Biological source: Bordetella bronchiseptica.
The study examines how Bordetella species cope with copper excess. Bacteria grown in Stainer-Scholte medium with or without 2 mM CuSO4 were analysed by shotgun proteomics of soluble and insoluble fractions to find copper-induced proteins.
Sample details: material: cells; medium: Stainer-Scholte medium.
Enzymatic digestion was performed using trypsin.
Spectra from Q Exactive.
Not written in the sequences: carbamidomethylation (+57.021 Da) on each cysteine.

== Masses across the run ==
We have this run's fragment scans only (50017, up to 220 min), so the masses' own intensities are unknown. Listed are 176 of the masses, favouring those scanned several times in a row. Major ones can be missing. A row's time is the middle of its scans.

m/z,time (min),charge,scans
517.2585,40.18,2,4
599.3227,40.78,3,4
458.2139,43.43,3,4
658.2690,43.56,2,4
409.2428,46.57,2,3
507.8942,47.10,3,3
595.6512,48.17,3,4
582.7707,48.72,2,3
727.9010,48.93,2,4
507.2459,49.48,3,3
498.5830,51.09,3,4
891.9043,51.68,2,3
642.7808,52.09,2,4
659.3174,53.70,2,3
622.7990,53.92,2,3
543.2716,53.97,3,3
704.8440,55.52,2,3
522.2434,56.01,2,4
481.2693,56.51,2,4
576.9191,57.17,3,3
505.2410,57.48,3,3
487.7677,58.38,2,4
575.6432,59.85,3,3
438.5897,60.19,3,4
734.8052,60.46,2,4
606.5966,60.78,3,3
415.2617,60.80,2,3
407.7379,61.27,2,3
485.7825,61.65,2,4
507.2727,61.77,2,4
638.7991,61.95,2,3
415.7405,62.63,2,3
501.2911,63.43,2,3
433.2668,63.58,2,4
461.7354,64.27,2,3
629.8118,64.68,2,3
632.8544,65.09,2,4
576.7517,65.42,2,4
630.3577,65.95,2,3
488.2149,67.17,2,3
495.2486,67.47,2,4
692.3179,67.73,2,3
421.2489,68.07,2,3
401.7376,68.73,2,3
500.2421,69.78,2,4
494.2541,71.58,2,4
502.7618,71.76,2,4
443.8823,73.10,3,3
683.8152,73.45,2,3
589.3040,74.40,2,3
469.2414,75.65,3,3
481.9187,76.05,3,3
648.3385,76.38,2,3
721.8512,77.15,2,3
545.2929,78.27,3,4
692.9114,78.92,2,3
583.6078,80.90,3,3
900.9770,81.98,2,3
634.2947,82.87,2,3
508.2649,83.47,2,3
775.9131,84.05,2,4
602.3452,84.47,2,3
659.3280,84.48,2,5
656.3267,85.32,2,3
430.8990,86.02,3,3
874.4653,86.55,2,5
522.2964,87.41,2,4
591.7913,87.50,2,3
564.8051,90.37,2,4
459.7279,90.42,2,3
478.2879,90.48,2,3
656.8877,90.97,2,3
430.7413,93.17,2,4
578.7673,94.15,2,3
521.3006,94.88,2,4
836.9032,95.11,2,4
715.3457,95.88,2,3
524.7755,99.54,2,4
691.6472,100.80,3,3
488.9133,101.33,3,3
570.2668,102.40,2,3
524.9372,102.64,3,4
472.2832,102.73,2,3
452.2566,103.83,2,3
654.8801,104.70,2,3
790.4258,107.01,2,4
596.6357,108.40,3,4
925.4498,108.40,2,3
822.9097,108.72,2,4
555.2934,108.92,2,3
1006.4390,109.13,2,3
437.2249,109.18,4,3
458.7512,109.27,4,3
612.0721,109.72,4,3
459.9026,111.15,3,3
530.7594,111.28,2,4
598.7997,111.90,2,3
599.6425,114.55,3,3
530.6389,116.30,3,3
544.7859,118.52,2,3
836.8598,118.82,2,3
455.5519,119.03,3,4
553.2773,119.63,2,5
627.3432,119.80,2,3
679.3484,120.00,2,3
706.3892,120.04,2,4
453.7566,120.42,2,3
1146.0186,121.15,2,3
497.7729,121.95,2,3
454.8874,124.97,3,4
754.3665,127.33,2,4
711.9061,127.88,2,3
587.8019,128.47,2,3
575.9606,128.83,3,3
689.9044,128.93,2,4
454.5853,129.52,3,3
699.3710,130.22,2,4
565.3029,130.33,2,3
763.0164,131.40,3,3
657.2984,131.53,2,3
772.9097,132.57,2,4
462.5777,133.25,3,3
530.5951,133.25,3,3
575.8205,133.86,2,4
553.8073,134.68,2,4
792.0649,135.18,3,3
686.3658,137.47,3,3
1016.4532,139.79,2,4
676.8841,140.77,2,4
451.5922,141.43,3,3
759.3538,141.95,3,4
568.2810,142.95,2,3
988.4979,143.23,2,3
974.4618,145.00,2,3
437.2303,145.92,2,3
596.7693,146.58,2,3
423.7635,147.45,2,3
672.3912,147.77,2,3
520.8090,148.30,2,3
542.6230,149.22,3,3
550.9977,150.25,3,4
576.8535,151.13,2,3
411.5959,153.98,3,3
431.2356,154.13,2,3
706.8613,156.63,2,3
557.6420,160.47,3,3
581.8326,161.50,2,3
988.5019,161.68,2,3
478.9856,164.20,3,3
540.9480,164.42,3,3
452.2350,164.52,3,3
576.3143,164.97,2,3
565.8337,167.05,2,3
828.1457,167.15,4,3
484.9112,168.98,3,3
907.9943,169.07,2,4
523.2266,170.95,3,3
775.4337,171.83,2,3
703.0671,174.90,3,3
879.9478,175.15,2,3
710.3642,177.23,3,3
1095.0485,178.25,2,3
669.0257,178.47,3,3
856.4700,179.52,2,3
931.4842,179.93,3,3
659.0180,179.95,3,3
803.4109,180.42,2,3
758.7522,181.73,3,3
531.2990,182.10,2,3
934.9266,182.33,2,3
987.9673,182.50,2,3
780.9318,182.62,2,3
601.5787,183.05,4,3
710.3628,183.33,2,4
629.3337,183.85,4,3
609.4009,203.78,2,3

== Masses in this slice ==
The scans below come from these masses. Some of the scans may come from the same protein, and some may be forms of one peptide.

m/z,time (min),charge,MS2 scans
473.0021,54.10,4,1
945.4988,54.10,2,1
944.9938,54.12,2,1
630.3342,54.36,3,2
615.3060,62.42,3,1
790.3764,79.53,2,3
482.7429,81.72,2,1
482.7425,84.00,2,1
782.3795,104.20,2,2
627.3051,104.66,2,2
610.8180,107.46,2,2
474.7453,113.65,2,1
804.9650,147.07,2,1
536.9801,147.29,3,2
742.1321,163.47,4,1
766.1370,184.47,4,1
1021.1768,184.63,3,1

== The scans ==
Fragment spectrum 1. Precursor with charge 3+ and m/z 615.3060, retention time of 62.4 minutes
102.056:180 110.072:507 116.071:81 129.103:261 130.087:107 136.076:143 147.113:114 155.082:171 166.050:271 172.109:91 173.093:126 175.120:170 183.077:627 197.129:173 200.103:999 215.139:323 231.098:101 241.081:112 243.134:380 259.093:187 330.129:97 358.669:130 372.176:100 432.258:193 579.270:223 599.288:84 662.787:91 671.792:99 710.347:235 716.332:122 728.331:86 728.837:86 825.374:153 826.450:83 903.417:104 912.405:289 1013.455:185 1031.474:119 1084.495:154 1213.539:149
Top candidate: no peptide assigned

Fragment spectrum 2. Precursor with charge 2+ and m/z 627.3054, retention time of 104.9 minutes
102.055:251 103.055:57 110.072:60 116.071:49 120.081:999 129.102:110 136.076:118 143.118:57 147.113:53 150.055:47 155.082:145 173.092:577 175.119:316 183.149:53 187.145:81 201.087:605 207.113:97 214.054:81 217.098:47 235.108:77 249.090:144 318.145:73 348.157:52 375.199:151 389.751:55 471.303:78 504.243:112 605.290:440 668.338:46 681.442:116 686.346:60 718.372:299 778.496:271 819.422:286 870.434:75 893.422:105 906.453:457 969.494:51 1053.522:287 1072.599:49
Top candidate: AEFSTLTEAER
Reliability: high, 99%
Protein: Phenylacetate-coenzyme A ligase (paaK, A0A0H3LVE2)
Peak annotations:
102.055 251 immonium E
103.055 57 unassigned
110.072 60 unassigned
116.071 49 unassigned
120.081 999 immonium F
129.102 110 unassigned
136.076 118 unassigned
143.118 57 unassigned
147.113 53 unassigned
150.055 47 unassigned
155.082 145 unassigned
173.092 577 a2+
175.119 316 y1+
183.149 53 unassigned
187.145 81 unassigned
201.087 605 b2+
207.113 97 internal FS-CO
214.054 81 unassigned
217.098 47 internal FS-H2O
235.108 77 internal FS
249.090 144 unassigned
318.145 73 unassigned
348.157 52 b3+
375.199 151 y3+
389.751 55 unassigned
471.303 78 unassigned
504.243 112 y4+
605.290 440 y5+
668.338 46 unassigned
681.442 116 unassigned
686.346 60 unassigned
718.372 299 y6+
778.496 271 unassigned
819.422 286 y7+
870.434 75 unassigned
893.422 105 unassigned
906.453 457 y8+
969.494 51 unassigned
1053.522 287 y9+
1072.599 49 unassigned

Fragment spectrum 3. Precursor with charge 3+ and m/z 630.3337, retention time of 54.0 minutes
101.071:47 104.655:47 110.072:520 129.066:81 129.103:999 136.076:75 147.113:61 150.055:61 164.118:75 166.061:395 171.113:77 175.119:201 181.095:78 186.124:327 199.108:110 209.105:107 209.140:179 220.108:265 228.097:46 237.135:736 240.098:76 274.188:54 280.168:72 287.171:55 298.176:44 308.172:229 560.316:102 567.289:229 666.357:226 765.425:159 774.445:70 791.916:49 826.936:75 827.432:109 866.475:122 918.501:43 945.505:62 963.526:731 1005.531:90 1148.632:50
Top candidate: VHASSGTTGKPTVVGYTAR
Reliability: high, 99%
Protein: Phenylacetate-coenzyme A ligase (paaK, A0A0H3LVE2)
Peak annotations:
101.071 47 unassigned
104.655 47 unassigned
110.072 520 immonium H
129.066 81 unassigned
129.103 999 unassigned
136.076 75 immonium Y
147.113 61 unassigned
150.055 61 unassigned
164.118 75 unassigned
166.061 395 unassigned
171.113 77 internal PT-CO
175.119 201 y1+
181.095 78 internal PT-H2O
186.124 327 internal GK
199.108 110 internal PT
209.105 107 internal HA
209.140 179 a2+
220.108 265 unassigned
228.097 46 unassigned
237.135 736 b2+
240.098 76 unassigned
274.188 54 unassigned
280.168 72 internal PTV-H2O
287.171 55 internal TGK
298.176 44 internal PTV
308.172 229 b3+
560.316 102 unassigned
567.289 229 y5+
666.357 226 y6+
765.425 159 y7+
774.445 70 unassigned
791.916 49 unassigned
826.936 75 y17++
827.432 109 y17++ M+1
866.475 122 y8+
918.501 43 unassigned
945.505 62 unassigned
963.526 731 y9+
1005.531 90 unassigned
1148.632 50 y11+

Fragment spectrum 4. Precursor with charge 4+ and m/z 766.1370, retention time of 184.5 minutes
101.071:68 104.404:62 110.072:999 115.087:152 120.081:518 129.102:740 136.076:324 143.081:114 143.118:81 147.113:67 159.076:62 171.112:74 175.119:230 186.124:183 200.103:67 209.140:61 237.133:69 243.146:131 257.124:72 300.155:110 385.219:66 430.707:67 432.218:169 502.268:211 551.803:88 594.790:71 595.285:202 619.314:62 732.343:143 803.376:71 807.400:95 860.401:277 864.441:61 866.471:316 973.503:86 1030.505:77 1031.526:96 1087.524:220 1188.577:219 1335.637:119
Top candidate: AAGGKPGDIVHVAYGYGLFTGGLGAHYGAER
Reliability: high, 99%
Protein: Phenylacetate-coenzyme A ligase (paaK, A0A0H3LVE2)
Peak annotations:
101.071 68 unassigned
104.404 62 unassigned
110.072 999 immonium H
115.087 152 a2+
120.081 518 immonium F
129.102 740 unassigned
136.076 324 immonium Y
143.081 114 b2+
143.118 81 internal VA-CO
147.113 67 unassigned
159.076 62 internal TG
171.112 74 internal VA
175.119 230 y1+
186.124 183 internal GK
200.103 67 b3+
209.140 61 internal VH-CO
237.133 69 internal VH
243.146 131 internal GGK
257.124 72 b4+
300.155 110 unassigned
385.219 66 b5+
430.707 67 y8++
432.218 169 y4+
502.268 211 b11++
551.803 88 b12++
594.790 71 y12++
595.285 202 y5+
619.314 62 unassigned
732.343 143 y6+
803.376 71 y7+
807.400 95 b17++
860.401 277 y8+
864.441 61 unassigned
866.471 316 b10+
973.503 86 unassigned
1030.505 77 y10+
1031.526 96 unassigned
1087.524 220 y11+
1188.577 219 y12+
1335.637 119 y13+

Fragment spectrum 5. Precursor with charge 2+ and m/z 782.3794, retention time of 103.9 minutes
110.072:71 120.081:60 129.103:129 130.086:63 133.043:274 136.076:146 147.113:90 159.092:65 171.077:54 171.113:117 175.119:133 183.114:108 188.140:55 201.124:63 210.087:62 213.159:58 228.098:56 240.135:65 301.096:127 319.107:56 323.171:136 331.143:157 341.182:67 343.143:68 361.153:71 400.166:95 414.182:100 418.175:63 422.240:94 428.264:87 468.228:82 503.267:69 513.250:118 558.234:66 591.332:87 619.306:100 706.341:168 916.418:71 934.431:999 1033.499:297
Top candidate: LGCTVVPMSGGQTEK
Reliability: high, 99%
Protein: Phenylacetate-coenzyme A ligase (paaK, A0A0H3LVE2)
Peak annotations:
110.072 71 unassigned
120.081 60 unassigned
129.103 129 y1-H2O+
130.086 63 y1-NH3+
133.043 274 immonium C(cam)
136.076 146 unassigned
147.113 90 y1+
159.092 65 unassigned
171.077 54 unassigned
171.113 117 b2+
175.119 133 unassigned
183.114 108 internal TV-H2O
188.140 55 unassigned
201.124 63 internal TV
210.087 62 unassigned
213.159 58 unassigned
228.098 56 unassigned
240.135 65 unassigned
301.096 127 internal GCT-H2O
319.107 56 internal GCT
323.171 136 unassigned
331.143 157 b3+
341.182 67 unassigned
343.143 68 internal CTV-H2O
361.153 71 internal CTV
400.166 95 unassigned
414.182 100 b4-H2O+
418.175 63 internal GCTV
422.240 94 unassigned
428.264 87 unassigned
468.228 82 unassigned
503.267 69 unassigned
513.250 118 b5-H2O+
558.234 66 internal PMSGGQ
591.332 87 unassigned
619.306 100 y6+
706.341 168 y7+
916.418 71 y9-H2O+
934.431 999 y9+
1033.499 297 y10+

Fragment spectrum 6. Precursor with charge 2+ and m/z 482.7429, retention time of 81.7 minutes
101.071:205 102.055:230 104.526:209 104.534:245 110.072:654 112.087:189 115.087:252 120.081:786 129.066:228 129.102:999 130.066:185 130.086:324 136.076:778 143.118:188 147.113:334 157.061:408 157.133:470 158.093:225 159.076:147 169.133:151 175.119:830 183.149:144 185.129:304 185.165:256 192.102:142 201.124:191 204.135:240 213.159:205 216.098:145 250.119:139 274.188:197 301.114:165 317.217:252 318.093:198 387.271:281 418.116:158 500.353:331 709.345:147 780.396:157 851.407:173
Top candidate: SDDM[Oxidation]LIVR
Reliability: high, 99%
Protein: Phenylacetate-coenzyme A ligase (paaK, A0A0H3LVE2)
Peak annotations:
101.071 205 unassigned
102.055 230 unassigned
104.526 209 unassigned
104.534 245 unassigned
110.072 654 unassigned
112.087 189 immonium R-NH3
115.087 252 unassigned
120.081 786 unassigned
129.066 228 unassigned
129.102 999 unassigned
130.066 185 unassigned
130.086 324 unassigned
136.076 778 unassigned
143.118 188 unassigned
147.113 334 unassigned
157.061 408 unassigned
157.133 470 unassigned
158.093 225 y1-NH3+
159.076 147 unassigned
169.133 151 unassigned
175.119 830 y1+
183.149 144 unassigned
185.129 304 unassigned
185.165 256 unassigned
192.102 142 unassigned
201.124 191 unassigned
204.135 240 unassigned
213.159 205 unassigned
216.098 145 unassigned
250.119 139 unassigned
274.188 197 y2+
301.114 165 unassigned
317.217 252 unassigned
318.093 198 b3+
387.271 281 y3+
418.116 158 unassigned
500.353 331 y4+
709.345 147 unassigned
780.396 157 unassigned
851.407 173 unassigned

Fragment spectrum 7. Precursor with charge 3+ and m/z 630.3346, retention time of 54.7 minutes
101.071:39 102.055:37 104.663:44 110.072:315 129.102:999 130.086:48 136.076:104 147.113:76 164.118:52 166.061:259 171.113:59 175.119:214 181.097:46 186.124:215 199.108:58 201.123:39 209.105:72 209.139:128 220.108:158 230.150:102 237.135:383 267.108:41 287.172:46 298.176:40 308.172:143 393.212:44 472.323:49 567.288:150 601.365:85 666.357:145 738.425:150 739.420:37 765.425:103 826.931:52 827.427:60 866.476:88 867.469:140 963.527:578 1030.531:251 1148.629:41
The same precursor as scan 3. Recurring here: that scan's b3+, y1+, y5+, y6+, y7+, y8+, y9+ and y17++.
Top candidate: VHASSGTTGKPTVVGYTAR
Reliability: high, 99%
Protein: Phenylacetate-coenzyme A ligase (paaK, A0A0H3LVE2)
Peak annotations:
101.071 39 unassigned
102.055 37 unassigned
104.663 44 unassigned
110.072 315 immonium H
129.102 999 unassigned
130.086 48 unassigned
136.076 104 immonium Y
147.113 76 unassigned
164.118 52 unassigned
166.061 259 unassigned
171.113 59 internal PT-CO
175.119 214 y1+
181.097 46 internal PT-H2O
186.124 215 internal GK
199.108 58 internal PT
201.123 39 internal TV
209.105 72 internal HA
209.139 128 a2+
220.108 158 unassigned
230.150 102 unassigned
237.135 383 b2+
267.108 41 unassigned
287.172 46 internal TGK
298.176 40 internal PTV
308.172 143 b3+
393.212 44 unassigned
472.323 49 unassigned
567.288 150 y5+
601.365 85 unassigned
666.357 145 y6+
738.425 150 unassigned
739.420 37 unassigned
765.425 103 y7+
826.931 52 y17++
827.427 60 y17++ M+1
866.476 88 y8+
867.469 140 unassigned
963.527 578 y9+
1030.531 251 unassigned
1148.629 41 unassigned

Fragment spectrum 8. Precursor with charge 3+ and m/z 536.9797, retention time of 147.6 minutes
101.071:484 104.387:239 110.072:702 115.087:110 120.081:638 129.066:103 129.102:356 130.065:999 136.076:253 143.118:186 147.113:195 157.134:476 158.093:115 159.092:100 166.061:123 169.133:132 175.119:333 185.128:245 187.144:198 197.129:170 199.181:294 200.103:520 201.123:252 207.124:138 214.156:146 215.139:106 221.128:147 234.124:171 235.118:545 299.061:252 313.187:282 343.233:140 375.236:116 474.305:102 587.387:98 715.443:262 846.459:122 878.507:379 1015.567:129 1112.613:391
Top candidate: IAQLAPHYQLVLSR
Reliability: high, 99%
Protein: Phenylacetate-coenzyme A ligase (paaK, A0A0H3LVE2)
Peak annotations:
101.071 484 immonium Q
104.387 239 unassigned
110.072 702 immonium H
115.087 110 unassigned
120.081 638 unassigned
129.066 103 unassigned
129.102 356 unassigned
130.065 999 unassigned
136.076 253 immonium Y
143.118 186 unassigned
147.113 195 unassigned
157.134 476 a2+
158.093 115 y1-NH3+
159.092 100 unassigned
166.061 123 unassigned
169.133 132 unassigned
175.119 333 y1+
185.128 245 b2+
187.144 198 unassigned
197.129 170 unassigned
199.181 294 unassigned
200.103 520 unassigned
201.123 252 unassigned
207.124 138 unassigned
214.156 146 unassigned
215.139 106 unassigned
221.128 147 unassigned
234.124 171 unassigned
235.118 545 unassigned
299.061 252 unassigned
313.187 282 b3+
343.233 140 unassigned
375.236 116 y3+
474.305 102 y4+
587.387 98 y5+
715.443 262 y6+
846.459 122 unassigned
878.507 379 y7+
1015.567 129 y8+
1112.613 391 y9+

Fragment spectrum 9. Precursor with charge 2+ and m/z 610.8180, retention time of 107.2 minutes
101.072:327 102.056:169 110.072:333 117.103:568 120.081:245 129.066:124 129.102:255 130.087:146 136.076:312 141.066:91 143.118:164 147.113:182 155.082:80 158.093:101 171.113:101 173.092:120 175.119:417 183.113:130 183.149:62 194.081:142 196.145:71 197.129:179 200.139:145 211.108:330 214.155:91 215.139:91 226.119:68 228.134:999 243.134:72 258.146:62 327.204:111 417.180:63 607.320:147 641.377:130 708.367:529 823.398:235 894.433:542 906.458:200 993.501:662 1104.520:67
Top candidate: VQVADTGFVER
Reliability: high, 99%
Protein: Phenylacetate-coenzyme A ligase (paaK, A0A0H3LVE2)
Peak annotations:
101.072 327 immonium Q
102.056 169 immonium E
110.072 333 unassigned
117.103 568 unassigned
120.081 245 immonium F
129.066 124 unassigned
129.102 255 unassigned
130.087 146 unassigned
136.076 312 unassigned
141.066 91 unassigned
143.118 164 internal VA-CO
147.113 182 unassigned
155.082 80 unassigned
158.093 101 y1-NH3+
171.113 101 internal VA
173.092 120 unassigned
175.119 417 y1+
183.113 130 unassigned
183.149 62 unassigned
194.081 142 unassigned
196.145 71 unassigned
197.129 179 unassigned
200.139 145 a2+
211.108 330 b2-NH3+
214.155 91 unassigned
215.139 91 unassigned
226.119 68 unassigned
228.134 999 b2+
243.134 72 unassigned
258.146 62 unassigned
327.204 111 b3+
417.180 63 unassigned
607.320 147 y5+
641.377 130 unassigned
708.367 529 y6+
823.398 235 y7+
894.433 542 y8+
906.458 200 unassigned
993.501 662 y9+
1104.520 67 unassigned

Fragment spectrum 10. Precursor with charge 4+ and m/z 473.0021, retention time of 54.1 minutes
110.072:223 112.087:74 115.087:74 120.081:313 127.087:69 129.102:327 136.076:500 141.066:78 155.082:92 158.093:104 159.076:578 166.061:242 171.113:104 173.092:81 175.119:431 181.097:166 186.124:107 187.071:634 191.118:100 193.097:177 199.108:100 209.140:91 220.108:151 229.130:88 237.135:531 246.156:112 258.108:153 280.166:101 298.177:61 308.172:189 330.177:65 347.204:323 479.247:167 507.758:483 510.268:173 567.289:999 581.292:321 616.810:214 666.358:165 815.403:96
The same neutral mass as scan 3, in a different charge state and at about the same time. The peaks in common include that scan's b2+, b3+, y1+, y5+ and y6+.
Top candidate: VHASSGTTGKPTVVGYTAR
Reliability: fairly high, 90%
Protein: Phenylacetate-coenzyme A ligase (paaK, A0A0H3LVE2)
Peak annotations:
110.072 223 immonium H
112.087 74 immonium R-NH3
115.087 74 unassigned
120.081 313 unassigned
127.087 69 unassigned
129.102 327 unassigned
136.076 500 immonium Y
141.066 78 internal AS-H2O
155.082 92 internal TA-H2O
158.093 104 y1-NH3+
159.076 578 internal AS
166.061 242 unassigned
171.113 104 internal PT-CO
173.092 81 internal TA
175.119 431 y1+
181.097 166 internal PT-H2O
186.124 107 internal GK
187.071 634 unassigned
191.118 100 unassigned
193.097 177 unassigned
199.108 100 internal PT
209.140 91 a2+
220.108 151 unassigned
229.130 88 y2-NH3+
237.135 531 b2+
246.156 112 y2+
258.108 153 unassigned
280.166 101 internal PTV-H2O
298.177 61 internal PTV
308.172 189 b3+
330.177 65 y3-NH3+
347.204 323 y3+
479.247 167 unassigned
507.758 483 unassigned
510.268 173 y4+
567.289 999 y5+
581.292 321 unassigned
616.810 214 unassigned
666.358 165 y6+
815.403 96 unassigned

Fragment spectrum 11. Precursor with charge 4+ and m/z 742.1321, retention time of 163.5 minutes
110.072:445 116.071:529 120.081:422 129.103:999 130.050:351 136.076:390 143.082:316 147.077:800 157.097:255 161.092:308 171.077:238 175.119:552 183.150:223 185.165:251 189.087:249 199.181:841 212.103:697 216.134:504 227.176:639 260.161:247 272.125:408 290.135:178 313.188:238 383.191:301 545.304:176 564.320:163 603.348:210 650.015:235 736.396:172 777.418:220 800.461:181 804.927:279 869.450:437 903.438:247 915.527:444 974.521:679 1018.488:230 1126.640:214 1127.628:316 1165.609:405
Top candidate: STTMSKPGLDPIEHASRDEIAALQLER
Reliability: fairly high, 90%
Protein: Phenylacetate-coenzyme A ligase (paaK, A0A0H3LVE2)
Peak annotations:
110.072 445 immonium H
116.071 529 unassigned
120.081 422 unassigned
129.103 999 unassigned
130.050 351 unassigned
136.076 390 unassigned
143.082 316 unassigned
147.077 800 unassigned
157.097 255 unassigned
161.092 308 a2+
171.077 238 b2-H2O+
175.119 552 y1+
183.150 223 unassigned
185.165 251 unassigned
189.087 249 b2+
199.181 841 unassigned
212.103 697 unassigned
216.134 504 unassigned
227.176 639 unassigned
260.161 247 unassigned
272.125 408 b3-H2O+
290.135 178 b3+
313.188 238 internal SKP
383.191 301 internal PGLD
545.304 176 y4+
564.320 163 unassigned
603.348 210 unassigned
650.015 235 y17+++
736.396 172 y13++
777.418 220 unassigned
800.461 181 y7+
804.927 279 y14++
869.450 437 y15++
903.438 247 unassigned
915.527 444 unassigned
974.521 679 y17++
1018.488 230 b10+
1126.640 214 unassigned
1127.628 316 unassigned
1165.609 405 y21++

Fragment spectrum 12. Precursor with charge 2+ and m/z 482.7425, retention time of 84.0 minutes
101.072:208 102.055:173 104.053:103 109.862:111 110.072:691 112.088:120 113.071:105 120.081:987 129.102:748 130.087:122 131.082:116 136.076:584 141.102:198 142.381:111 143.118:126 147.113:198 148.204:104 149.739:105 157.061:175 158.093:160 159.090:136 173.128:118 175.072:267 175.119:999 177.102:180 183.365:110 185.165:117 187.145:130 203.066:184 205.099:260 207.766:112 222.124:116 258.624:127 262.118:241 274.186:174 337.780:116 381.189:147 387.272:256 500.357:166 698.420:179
The same precursor as scan 6, but 2 min later. The peaks in common include scan 6's y1+, y2+, y3+ and y4+.
Top candidate: SDDM[Oxidation]LIVR
Reliability: high, 99%
Protein: Phenylacetate-coenzyme A ligase (paaK, A0A0H3LVE2)
Peak annotations:
101.072 208 unassigned
102.055 173 unassigned
104.053 103 immonium M
109.862 111 unassigned
110.072 691 unassigned
112.088 120 immonium R-NH3
113.071 105 unassigned
120.081 987 unassigned
129.102 748 unassigned
130.087 122 unassigned
131.082 116 unassigned
136.076 584 unassigned
141.102 198 unassigned
142.381 111 unassigned
143.118 126 unassigned
147.113 198 unassigned
148.204 104 unassigned
149.739 105 unassigned
157.061 175 unassigned
158.093 160 y1-NH3+
159.090 136 unassigned
173.128 118 unassigned
175.072 267 a2+
175.119 999 y1+
177.102 180 unassigned
183.365 110 unassigned
185.165 117 unassigned
187.145 130 unassigned
203.066 184 b2+
205.099 260 unassigned
207.766 112 unassigned
222.124 116 unassigned
258.624 127 unassigned
262.118 241 unassigned
274.186 174 y2+
337.780 116 unassigned
381.189 147 unassigned
387.272 256 y3+
500.357 166 y4+
698.420 179 y6-CH4SO+

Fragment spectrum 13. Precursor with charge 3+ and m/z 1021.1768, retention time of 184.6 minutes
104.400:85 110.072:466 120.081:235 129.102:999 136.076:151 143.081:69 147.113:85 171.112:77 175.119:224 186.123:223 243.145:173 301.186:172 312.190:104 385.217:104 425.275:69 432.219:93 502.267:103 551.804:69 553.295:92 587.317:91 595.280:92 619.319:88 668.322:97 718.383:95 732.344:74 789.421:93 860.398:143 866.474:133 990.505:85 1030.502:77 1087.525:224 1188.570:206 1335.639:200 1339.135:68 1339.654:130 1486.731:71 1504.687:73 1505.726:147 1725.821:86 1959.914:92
The same neutral mass as scan 4, at another charge and at about the same time. Shared peaks include that scan's y4+, y5+, y6+, y8+, y10+, y11+, y12+ and y13+.
Top candidate: AAGGKPGDIVHVAYGYGLFTGGLGAHYGAER
Reliability: high, 99%
Protein: Phenylacetate-coenzyme A ligase (paaK, A0A0H3LVE2)
Peak annotations:
104.400 85 unassigned
110.072 466 immonium H
120.081 235 immonium F
129.102 999 unassigned
136.076 151 immonium Y
143.081 69 b2+
147.113 85 unassigned
171.112 77 internal VA
175.119 224 y1+
186.123 223 internal GK
243.145 173 internal GGK
301.186 172 unassigned
312.190 104 unassigned
385.217 104 b5+
425.275 69 unassigned
432.219 93 y4+
502.267 103 b11++
551.804 69 b12++
553.295 92 unassigned
587.317 91 b13++
595.280 92 y5+
619.319 88 internal PGDIVH
668.322 97 y13++
718.383 95 unassigned
732.344 74 y6+
789.421 93 unassigned
860.398 143 y8+
866.474 133 b10+
990.505 85 unassigned
1030.502 77 y10+
1087.525 224 y11+
1188.570 206 y12+
1335.639 200 y13+
1339.135 68 unassigned
1339.654 130 unassigned
1486.731 71 y30-H2O++
1504.687 73 unassigned
1505.726 147 y15+
1725.821 86 y17+
1959.914 92 y19+

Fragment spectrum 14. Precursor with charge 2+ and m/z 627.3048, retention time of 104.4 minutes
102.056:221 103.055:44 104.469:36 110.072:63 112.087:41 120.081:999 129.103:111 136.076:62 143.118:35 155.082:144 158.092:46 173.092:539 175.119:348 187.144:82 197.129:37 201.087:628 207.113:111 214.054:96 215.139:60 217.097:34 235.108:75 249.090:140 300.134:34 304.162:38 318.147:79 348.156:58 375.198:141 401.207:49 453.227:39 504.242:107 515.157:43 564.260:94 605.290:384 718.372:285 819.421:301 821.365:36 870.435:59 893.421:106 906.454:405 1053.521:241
The same precursor as scan 2. Recurring here: that scan's y1+, y3+, y4+, y5+, y6+, y7+, y8+ and y9+.
Top candidate: AEFSTLTEAER
Reliability: high, 99%
Protein: Phenylacetate-coenzyme A ligase (paaK, A0A0H3LVE2)
Peak annotations:
102.056 221 immonium E
103.055 44 unassigned
104.469 36 unassigned
110.072 63 unassigned
112.087 41 immonium R-NH3
120.081 999 immonium F
129.103 111 unassigned
136.076 62 unassigned
143.118 35 unassigned
155.082 144 unassigned
158.092 46 y1-NH3+
173.092 539 a2+
175.119 348 y1+
187.144 82 internal TL-CO
197.129 37 internal TL-H2O
201.087 628 b2+
207.113 111 internal FS-CO
214.054 96 unassigned
215.139 60 internal TL
217.097 34 internal FS-H2O
235.108 75 internal FS
249.090 140 unassigned
300.134 34 unassigned
304.162 38 y2+
318.147 79 unassigned
348.156 58 b3+
375.198 141 y3+
401.207 49 y7-H2O++
453.227 39 unassigned
504.242 107 y4+
515.157 43 unassigned
564.260 94 unassigned
605.290 384 y5+
718.372 285 y6+
819.421 301 y7+
821.365 36 unassigned
870.435 59 unassigned
893.421 106 unassigned
906.454 405 y8+
1053.521 241 y9+

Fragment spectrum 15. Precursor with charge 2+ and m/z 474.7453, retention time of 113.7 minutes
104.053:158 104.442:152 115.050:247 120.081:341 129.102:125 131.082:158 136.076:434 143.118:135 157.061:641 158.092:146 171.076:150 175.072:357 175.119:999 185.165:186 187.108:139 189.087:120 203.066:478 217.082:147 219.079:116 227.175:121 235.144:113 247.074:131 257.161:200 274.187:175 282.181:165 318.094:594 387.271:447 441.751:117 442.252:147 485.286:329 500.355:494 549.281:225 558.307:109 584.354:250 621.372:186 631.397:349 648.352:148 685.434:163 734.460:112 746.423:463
Compared with scan 12, this peptide measures about 15.99 Da lighter. Shared peaks include that scan's b2+, y1+, y2+, y3+ and y4+.
Top candidate: SDDMLIVR
Reliability: high, 99%
Protein: Phenylacetate-coenzyme A ligase (paaK, A0A0H3LVE2)
Peak annotations:
104.053 158 immonium M
104.442 152 unassigned
115.050 247 unassigned
120.081 341 unassigned
129.102 125 unassigned
131.082 158 unassigned
136.076 434 unassigned
143.118 135 unassigned
157.061 641 unassigned
158.092 146 y1-NH3+
171.076 150 unassigned
175.072 357 a2+
175.119 999 y1+
185.165 186 unassigned
187.108 139 unassigned
189.087 120 unassigned
203.066 478 b2+
217.082 147 unassigned
219.079 116 internal DM-CO
227.175 121 internal LI
235.144 113 unassigned
247.074 131 internal DM
257.161 200 y2-NH3+
274.187 175 y2+
282.181 165 unassigned
318.094 594 b3+
387.271 447 y3+
441.751 117 unassigned
442.252 147 unassigned
485.286 329 unassigned
500.355 494 y4+
549.281 225 unassigned
558.307 109 unassigned
584.354 250 unassigned
621.372 186 unassigned
631.397 349 y5+
648.352 148 unassigned
685.434 163 unassigned
734.460 112 unassigned
746.423 463 y6+

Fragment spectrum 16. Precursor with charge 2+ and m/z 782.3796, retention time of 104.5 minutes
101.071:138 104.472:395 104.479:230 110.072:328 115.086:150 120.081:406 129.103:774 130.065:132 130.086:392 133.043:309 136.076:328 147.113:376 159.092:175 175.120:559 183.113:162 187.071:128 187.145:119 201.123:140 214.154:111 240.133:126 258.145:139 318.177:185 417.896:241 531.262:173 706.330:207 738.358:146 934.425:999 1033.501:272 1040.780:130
Same precursor as scan 5. Shared peaks include scan 5's y1+, y7+, y9+ and y10+.
Top candidate: LGCTVVPMSGGQTEK
Reliability: fairly high, 90%
Protein: Phenylacetate-coenzyme A ligase (paaK, A0A0H3LVE2)
Peak annotations:
101.071 138 immonium Q
104.472 395 unassigned
104.479 230 unassigned
110.072 328 unassigned
115.086 150 unassigned
120.081 406 unassigned
129.103 774 y1-H2O+
130.065 132 unassigned
130.086 392 y1-NH3+
133.043 309 immonium C(cam)
136.076 328 unassigned
147.113 376 y1+
159.092 175 unassigned
175.120 559 unassigned
183.113 162 unassigned
187.071 128 unassigned
187.145 119 unassigned
201.123 140 unassigned
214.154 111 unassigned
240.133 126 unassigned
258.145 139 y2-H2O+
318.177 185 unassigned
417.896 241 unassigned
531.262 173 b5+
706.330 207 y7+
738.358 146 unassigned
934.425 999 y9+
1033.501 272 y10+
1040.780 130 unassigned

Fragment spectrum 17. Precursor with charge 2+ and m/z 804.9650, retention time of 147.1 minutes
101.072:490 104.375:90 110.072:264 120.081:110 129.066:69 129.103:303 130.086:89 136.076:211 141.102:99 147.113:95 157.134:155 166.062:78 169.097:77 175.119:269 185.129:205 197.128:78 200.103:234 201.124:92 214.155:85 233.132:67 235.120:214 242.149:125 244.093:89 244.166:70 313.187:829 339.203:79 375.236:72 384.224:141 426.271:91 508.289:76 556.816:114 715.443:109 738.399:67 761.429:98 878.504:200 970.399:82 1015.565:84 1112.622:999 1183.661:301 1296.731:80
The same neutral mass as scan 8, in a different charge state and at about the same time. Shared peaks include scan 8's b2+, b3+, y1+, y3+, y6+, y7+, y8+ and y9+.
Top candidate: IAQLAPHYQLVLSR
Reliability: high, 99%
Protein: Phenylacetate-coenzyme A ligase (paaK, A0A0H3LVE2)
Peak annotations:
101.072 490 immonium Q
104.375 90 unassigned
110.072 264 immonium H
120.081 110 unassigned
129.066 69 unassigned
129.103 303 unassigned
130.086 89 unassigned
136.076 211 immonium Y
141.102 99 internal AP-CO
147.113 95 unassigned
157.134 155 a2+
166.062 78 unassigned
169.097 77 internal AP
175.119 269 y1+
185.129 205 b2+
197.128 78 unassigned
200.103 234 internal AQ
201.124 92 internal LS
214.155 85 internal QL-CO
233.132 67 unassigned
235.120 214 internal PH
242.149 125 internal QL
244.093 89 unassigned
244.166 70 unassigned
313.187 829 b3+
339.203 79 unassigned
375.236 72 y3+
384.224 141 internal AQLA
426.271 91 b4+
508.289 76 y8++
556.816 114 y9++
715.443 109 y6+
738.399 67 internal PHYQLV
761.429 98 unassigned
878.504 200 y7+
970.399 82 unassigned
1015.565 84 y8+
1112.622 999 y9+
1183.661 301 y10+
1296.731 80 y11+

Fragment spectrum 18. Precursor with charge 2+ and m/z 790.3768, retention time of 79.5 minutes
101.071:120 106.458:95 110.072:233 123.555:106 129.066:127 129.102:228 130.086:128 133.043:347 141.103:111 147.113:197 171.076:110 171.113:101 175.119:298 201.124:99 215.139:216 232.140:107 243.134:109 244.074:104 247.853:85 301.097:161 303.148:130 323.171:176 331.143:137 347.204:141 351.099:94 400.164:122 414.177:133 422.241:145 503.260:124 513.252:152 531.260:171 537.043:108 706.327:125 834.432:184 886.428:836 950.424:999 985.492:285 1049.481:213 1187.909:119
Relative to scan 16, this peptide measures about 15.99 Da heavier. Shared peaks include that scan's b5+, y1+ and y7+. Moved by the same mass: that scan's y9+ to 950.42, y10+ to 1049.48.
Top candidate: LGCTVVPM[Oxidation]SGGQTEK
Reliability: fairly high, 90%
Protein: Phenylacetate-coenzyme A ligase (paaK, A0A0H3LVE2)
Peak annotations:
101.071 120 immonium Q
106.458 95 unassigned
110.072 233 unassigned
123.555 106 unassigned
129.066 127 unassigned
129.102 228 y1-H2O+
130.086 128 y1-NH3+
133.043 347 immonium C(cam)
141.103 111 unassigned
147.113 197 y1+
171.076 110 unassigned
171.113 101 b2+
175.119 298 unassigned
201.124 99 unassigned
215.139 216 unassigned
232.140 107 unassigned
243.134 109 unassigned
244.074 104 unassigned
247.853 85 unassigned
301.097 161 unassigned
303.148 130 a3+
323.171 176 unassigned
331.143 137 b3+
347.204 141 unassigned
351.099 94 unassigned
400.164 122 unassigned
414.177 133 b4-H2O+
422.241 145 unassigned
503.260 124 a5+
513.252 152 b5-H2O+
531.260 171 b5+
537.043 108 unassigned
706.327 125 y7+
834.432 184 unassigned
886.428 836 y9-CH4SO+
950.424 999 y9+
985.492 285 y10-CH4SO+
1049.481 213 y10+
1187.909 119 unassigned

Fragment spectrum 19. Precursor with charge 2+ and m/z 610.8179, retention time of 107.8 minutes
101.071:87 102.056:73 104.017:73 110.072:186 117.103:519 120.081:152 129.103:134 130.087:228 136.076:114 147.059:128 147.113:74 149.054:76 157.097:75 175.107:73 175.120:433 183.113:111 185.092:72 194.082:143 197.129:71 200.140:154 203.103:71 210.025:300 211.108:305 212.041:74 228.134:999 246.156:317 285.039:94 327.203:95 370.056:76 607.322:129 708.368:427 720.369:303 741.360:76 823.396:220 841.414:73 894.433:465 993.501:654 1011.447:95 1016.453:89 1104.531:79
The same precursor as scan 9. Recurring here: that scan's b2+, b3+, y1+, y5+, y6+, y7+, y8+ and y9+.
Top candidate: VQVADTGFVER
Reliability: high, 99%
Protein: Phenylacetate-coenzyme A ligase (paaK, A0A0H3LVE2)
Peak annotations:
101.071 87 immonium Q
102.056 73 immonium E
104.017 73 unassigned
110.072 186 unassigned
117.103 519 unassigned
120.081 152 immonium F
129.103 134 unassigned
130.087 228 unassigned
136.076 114 unassigned
147.059 128 unassigned
147.113 74 unassigned
149.054 76 unassigned
157.097 75 unassigned
175.107 73 unassigned
175.120 433 y1+
183.113 111 unassigned
185.092 72 unassigned
194.082 143 unassigned
197.129 71 unassigned
200.140 154 a2+
203.103 71 unassigned
210.025 300 unassigned
211.108 305 b2-NH3+
212.041 74 unassigned
228.134 999 b2+
246.156 317 unassigned
285.039 94 unassigned
327.203 95 b3+
370.056 76 unassigned
607.322 129 y5+
708.368 427 y6+
720.369 303 unassigned
741.360 76 unassigned
823.396 220 y7+
841.414 73 unassigned
894.433 465 y8+
993.501 654 y9+
1011.447 95 unassigned
1016.453 89 unassigned
1104.531 79 y10-NH3+

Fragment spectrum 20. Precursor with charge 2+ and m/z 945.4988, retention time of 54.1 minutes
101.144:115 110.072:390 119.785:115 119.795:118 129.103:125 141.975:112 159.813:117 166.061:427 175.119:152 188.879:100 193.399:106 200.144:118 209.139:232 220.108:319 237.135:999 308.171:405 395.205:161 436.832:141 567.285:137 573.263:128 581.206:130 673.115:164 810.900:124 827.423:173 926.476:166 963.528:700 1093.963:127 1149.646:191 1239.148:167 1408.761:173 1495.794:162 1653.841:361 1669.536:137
Top candidate: VHASSGTTGKPTVVGYTAR isolated at M+1
Reliability: fairly high, 90%
Protein: Phenylacetate-coenzyme A ligase (paaK, A0A0H3LVE2)
Peak annotations:
101.144 115 unassigned
110.072 390 immonium H
119.785 115 unassigned
119.795 118 unassigned
129.103 125 unassigned
141.975 112 unassigned
159.813 117 unassigned
166.061 427 unassigned
175.119 152 y1+
188.879 100 unassigned
193.399 106 unassigned
200.144 118 unassigned
209.139 232 a2+
220.108 319 unassigned
237.135 999 b2+
308.171 405 b3+
395.205 161 b4+
436.832 141 unassigned
567.285 137 y5+
573.263 128 unassigned
581.206 130 unassigned
673.115 164 unassigned
810.900 124 unassigned
827.423 173 unassigned
926.476 166 b10+
963.528 700 y9+
1093.963 127 unassigned
1149.646 191 unassigned
1239.148 167 unassigned
1408.761 173 unassigned
1495.794 162 unassigned
1653.841 361 unassigned
1669.536 137 unassigned

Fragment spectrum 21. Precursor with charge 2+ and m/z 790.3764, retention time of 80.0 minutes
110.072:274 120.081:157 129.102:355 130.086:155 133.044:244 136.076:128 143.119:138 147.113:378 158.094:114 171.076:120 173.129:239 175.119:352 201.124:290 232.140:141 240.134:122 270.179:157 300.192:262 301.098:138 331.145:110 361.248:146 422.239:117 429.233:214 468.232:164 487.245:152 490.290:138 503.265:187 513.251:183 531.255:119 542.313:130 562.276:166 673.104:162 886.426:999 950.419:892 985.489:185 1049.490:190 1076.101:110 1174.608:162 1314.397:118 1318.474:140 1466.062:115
The same precursor as scan 18. Shared peaks include that scan's b3+, b5+, y1+, y9+ and y10+.
Top candidate: LGCTVVPM[Oxidation]SGGQTEK
Reliability: fairly high, 90%
Protein: Phenylacetate-coenzyme A ligase (paaK, A0A0H3LVE2)
Peak annotations:
110.072 274 unassigned
120.081 157 unassigned
129.102 355 y1-H2O+
130.086 155 y1-NH3+
133.044 244 immonium C(cam)
136.076 128 unassigned
143.119 138 a2+
147.113 378 y1+
158.094 114 unassigned
171.076 120 unassigned
173.129 239 unassigned
175.119 352 unassigned
201.124 290 unassigned
232.140 141 unassigned
240.134 122 unassigned
270.179 157 unassigned
300.192 262 internal TVV
301.098 138 unassigned
331.145 110 b3+
361.248 146 unassigned
422.239 117 unassigned
429.233 214 unassigned
468.232 164 unassigned
487.245 152 y4-H2O+
490.290 138 unassigned
503.265 187 a5+
513.251 183 b5-H2O+
531.255 119 b5+
542.313 130 unassigned
562.276 166 y5+
673.104 162 unassigned
886.426 999 y9-CH4SO+
950.419 892 y9+
985.489 185 y10-CH4SO+
1049.490 190 y10+
1076.101 110 unassigned
1174.608 162 unassigned
1314.397 118 unassigned
1318.474 140 unassigned
1466.062 115 unassigned

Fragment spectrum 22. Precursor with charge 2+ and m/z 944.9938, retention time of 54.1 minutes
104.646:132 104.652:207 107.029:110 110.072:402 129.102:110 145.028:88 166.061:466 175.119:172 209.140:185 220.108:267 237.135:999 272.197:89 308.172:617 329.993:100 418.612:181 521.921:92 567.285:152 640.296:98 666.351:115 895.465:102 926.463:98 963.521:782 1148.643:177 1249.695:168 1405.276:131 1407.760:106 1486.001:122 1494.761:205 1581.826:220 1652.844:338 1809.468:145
Same neutral mass as scan 3, at another charge and at about the same time. The peaks in common include scan 3's b2+, b3+, y1+, y5+, y6+, y9+ and y11+.
Top candidate: VHASSGTTGKPTVVGYTAR
Reliability: high, 99%
Protein: Phenylacetate-coenzyme A ligase (paaK, A0A0H3LVE2)
Peak annotations:
104.646 132 unassigned
104.652 207 unassigned
107.029 110 unassigned
110.072 402 immonium H
129.102 110 unassigned
145.028 88 unassigned
166.061 466 unassigned
175.119 172 y1+
209.140 185 a2+
220.108 267 unassigned
237.135 999 b2+
272.197 89 unassigned
308.172 617 b3+
329.993 100 unassigned
418.612 181 unassigned
521.921 92 unassigned
567.285 152 y5+
640.296 98 b7+
666.351 115 y6+
895.465 102 y18++
926.463 98 b10+
963.521 782 y9+
1148.643 177 y11+
1249.695 168 y12+
1405.276 131 unassigned
1407.760 106 y14+
1486.001 122 unassigned
1494.761 205 y15+
1581.826 220 y16+
1652.844 338 y17+
1809.468 145 unassigned

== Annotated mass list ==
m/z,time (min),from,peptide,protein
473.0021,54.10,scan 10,VHASSGTTGKPTVVGYTAR,paaK
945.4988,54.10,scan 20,VHASSGTTGKPTVVGYTAR isolated at M+1,paaK
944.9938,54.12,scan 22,VHASSGTTGKPTVVGYTAR,paaK
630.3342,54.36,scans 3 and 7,VHASSGTTGKPTVVGYTAR,paaK
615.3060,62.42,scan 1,unknown,-
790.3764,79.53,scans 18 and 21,LGCTVVPM[Oxidation]SGGQTEK,paaK
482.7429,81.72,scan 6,SDDM[Oxidation]LIVR,paaK
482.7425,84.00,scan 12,SDDM[Oxidation]LIVR,paaK
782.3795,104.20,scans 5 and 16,LGCTVVPMSGGQTEK,paaK
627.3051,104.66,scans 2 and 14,AEFSTLTEAER,paaK
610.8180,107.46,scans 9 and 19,VQVADTGFVER,paaK
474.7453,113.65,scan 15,SDDMLIVR,paaK
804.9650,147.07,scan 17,IAQLAPHYQLVLSR,paaK
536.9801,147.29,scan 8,IAQLAPHYQLVLSR,paaK
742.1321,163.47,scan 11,STTMSKPGLDPIEHASRDEIAALQLER,paaK
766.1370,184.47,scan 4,AAGGKPGDIVHVAYGYGLFTGGLGAHYGAER,paaK
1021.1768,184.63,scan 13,AAGGKPGDIVHVAYGYGLFTGGLGAHYGAER,paaK

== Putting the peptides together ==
- Scans 2, 3, 4, 5, 6, 7, 8, 9, 10, 11, 12, 13, 14, 15, 16, 17, 18, 19, 20, 21 and 22: 8 peptides of Phenylacetate-coenzyme A ligase (paaK, A0A0H3LVE2). These scans cover residues 2-28, 93-111, 126-171, 330-337, 353-366, 381-391 and 412-422 of its 437 residues.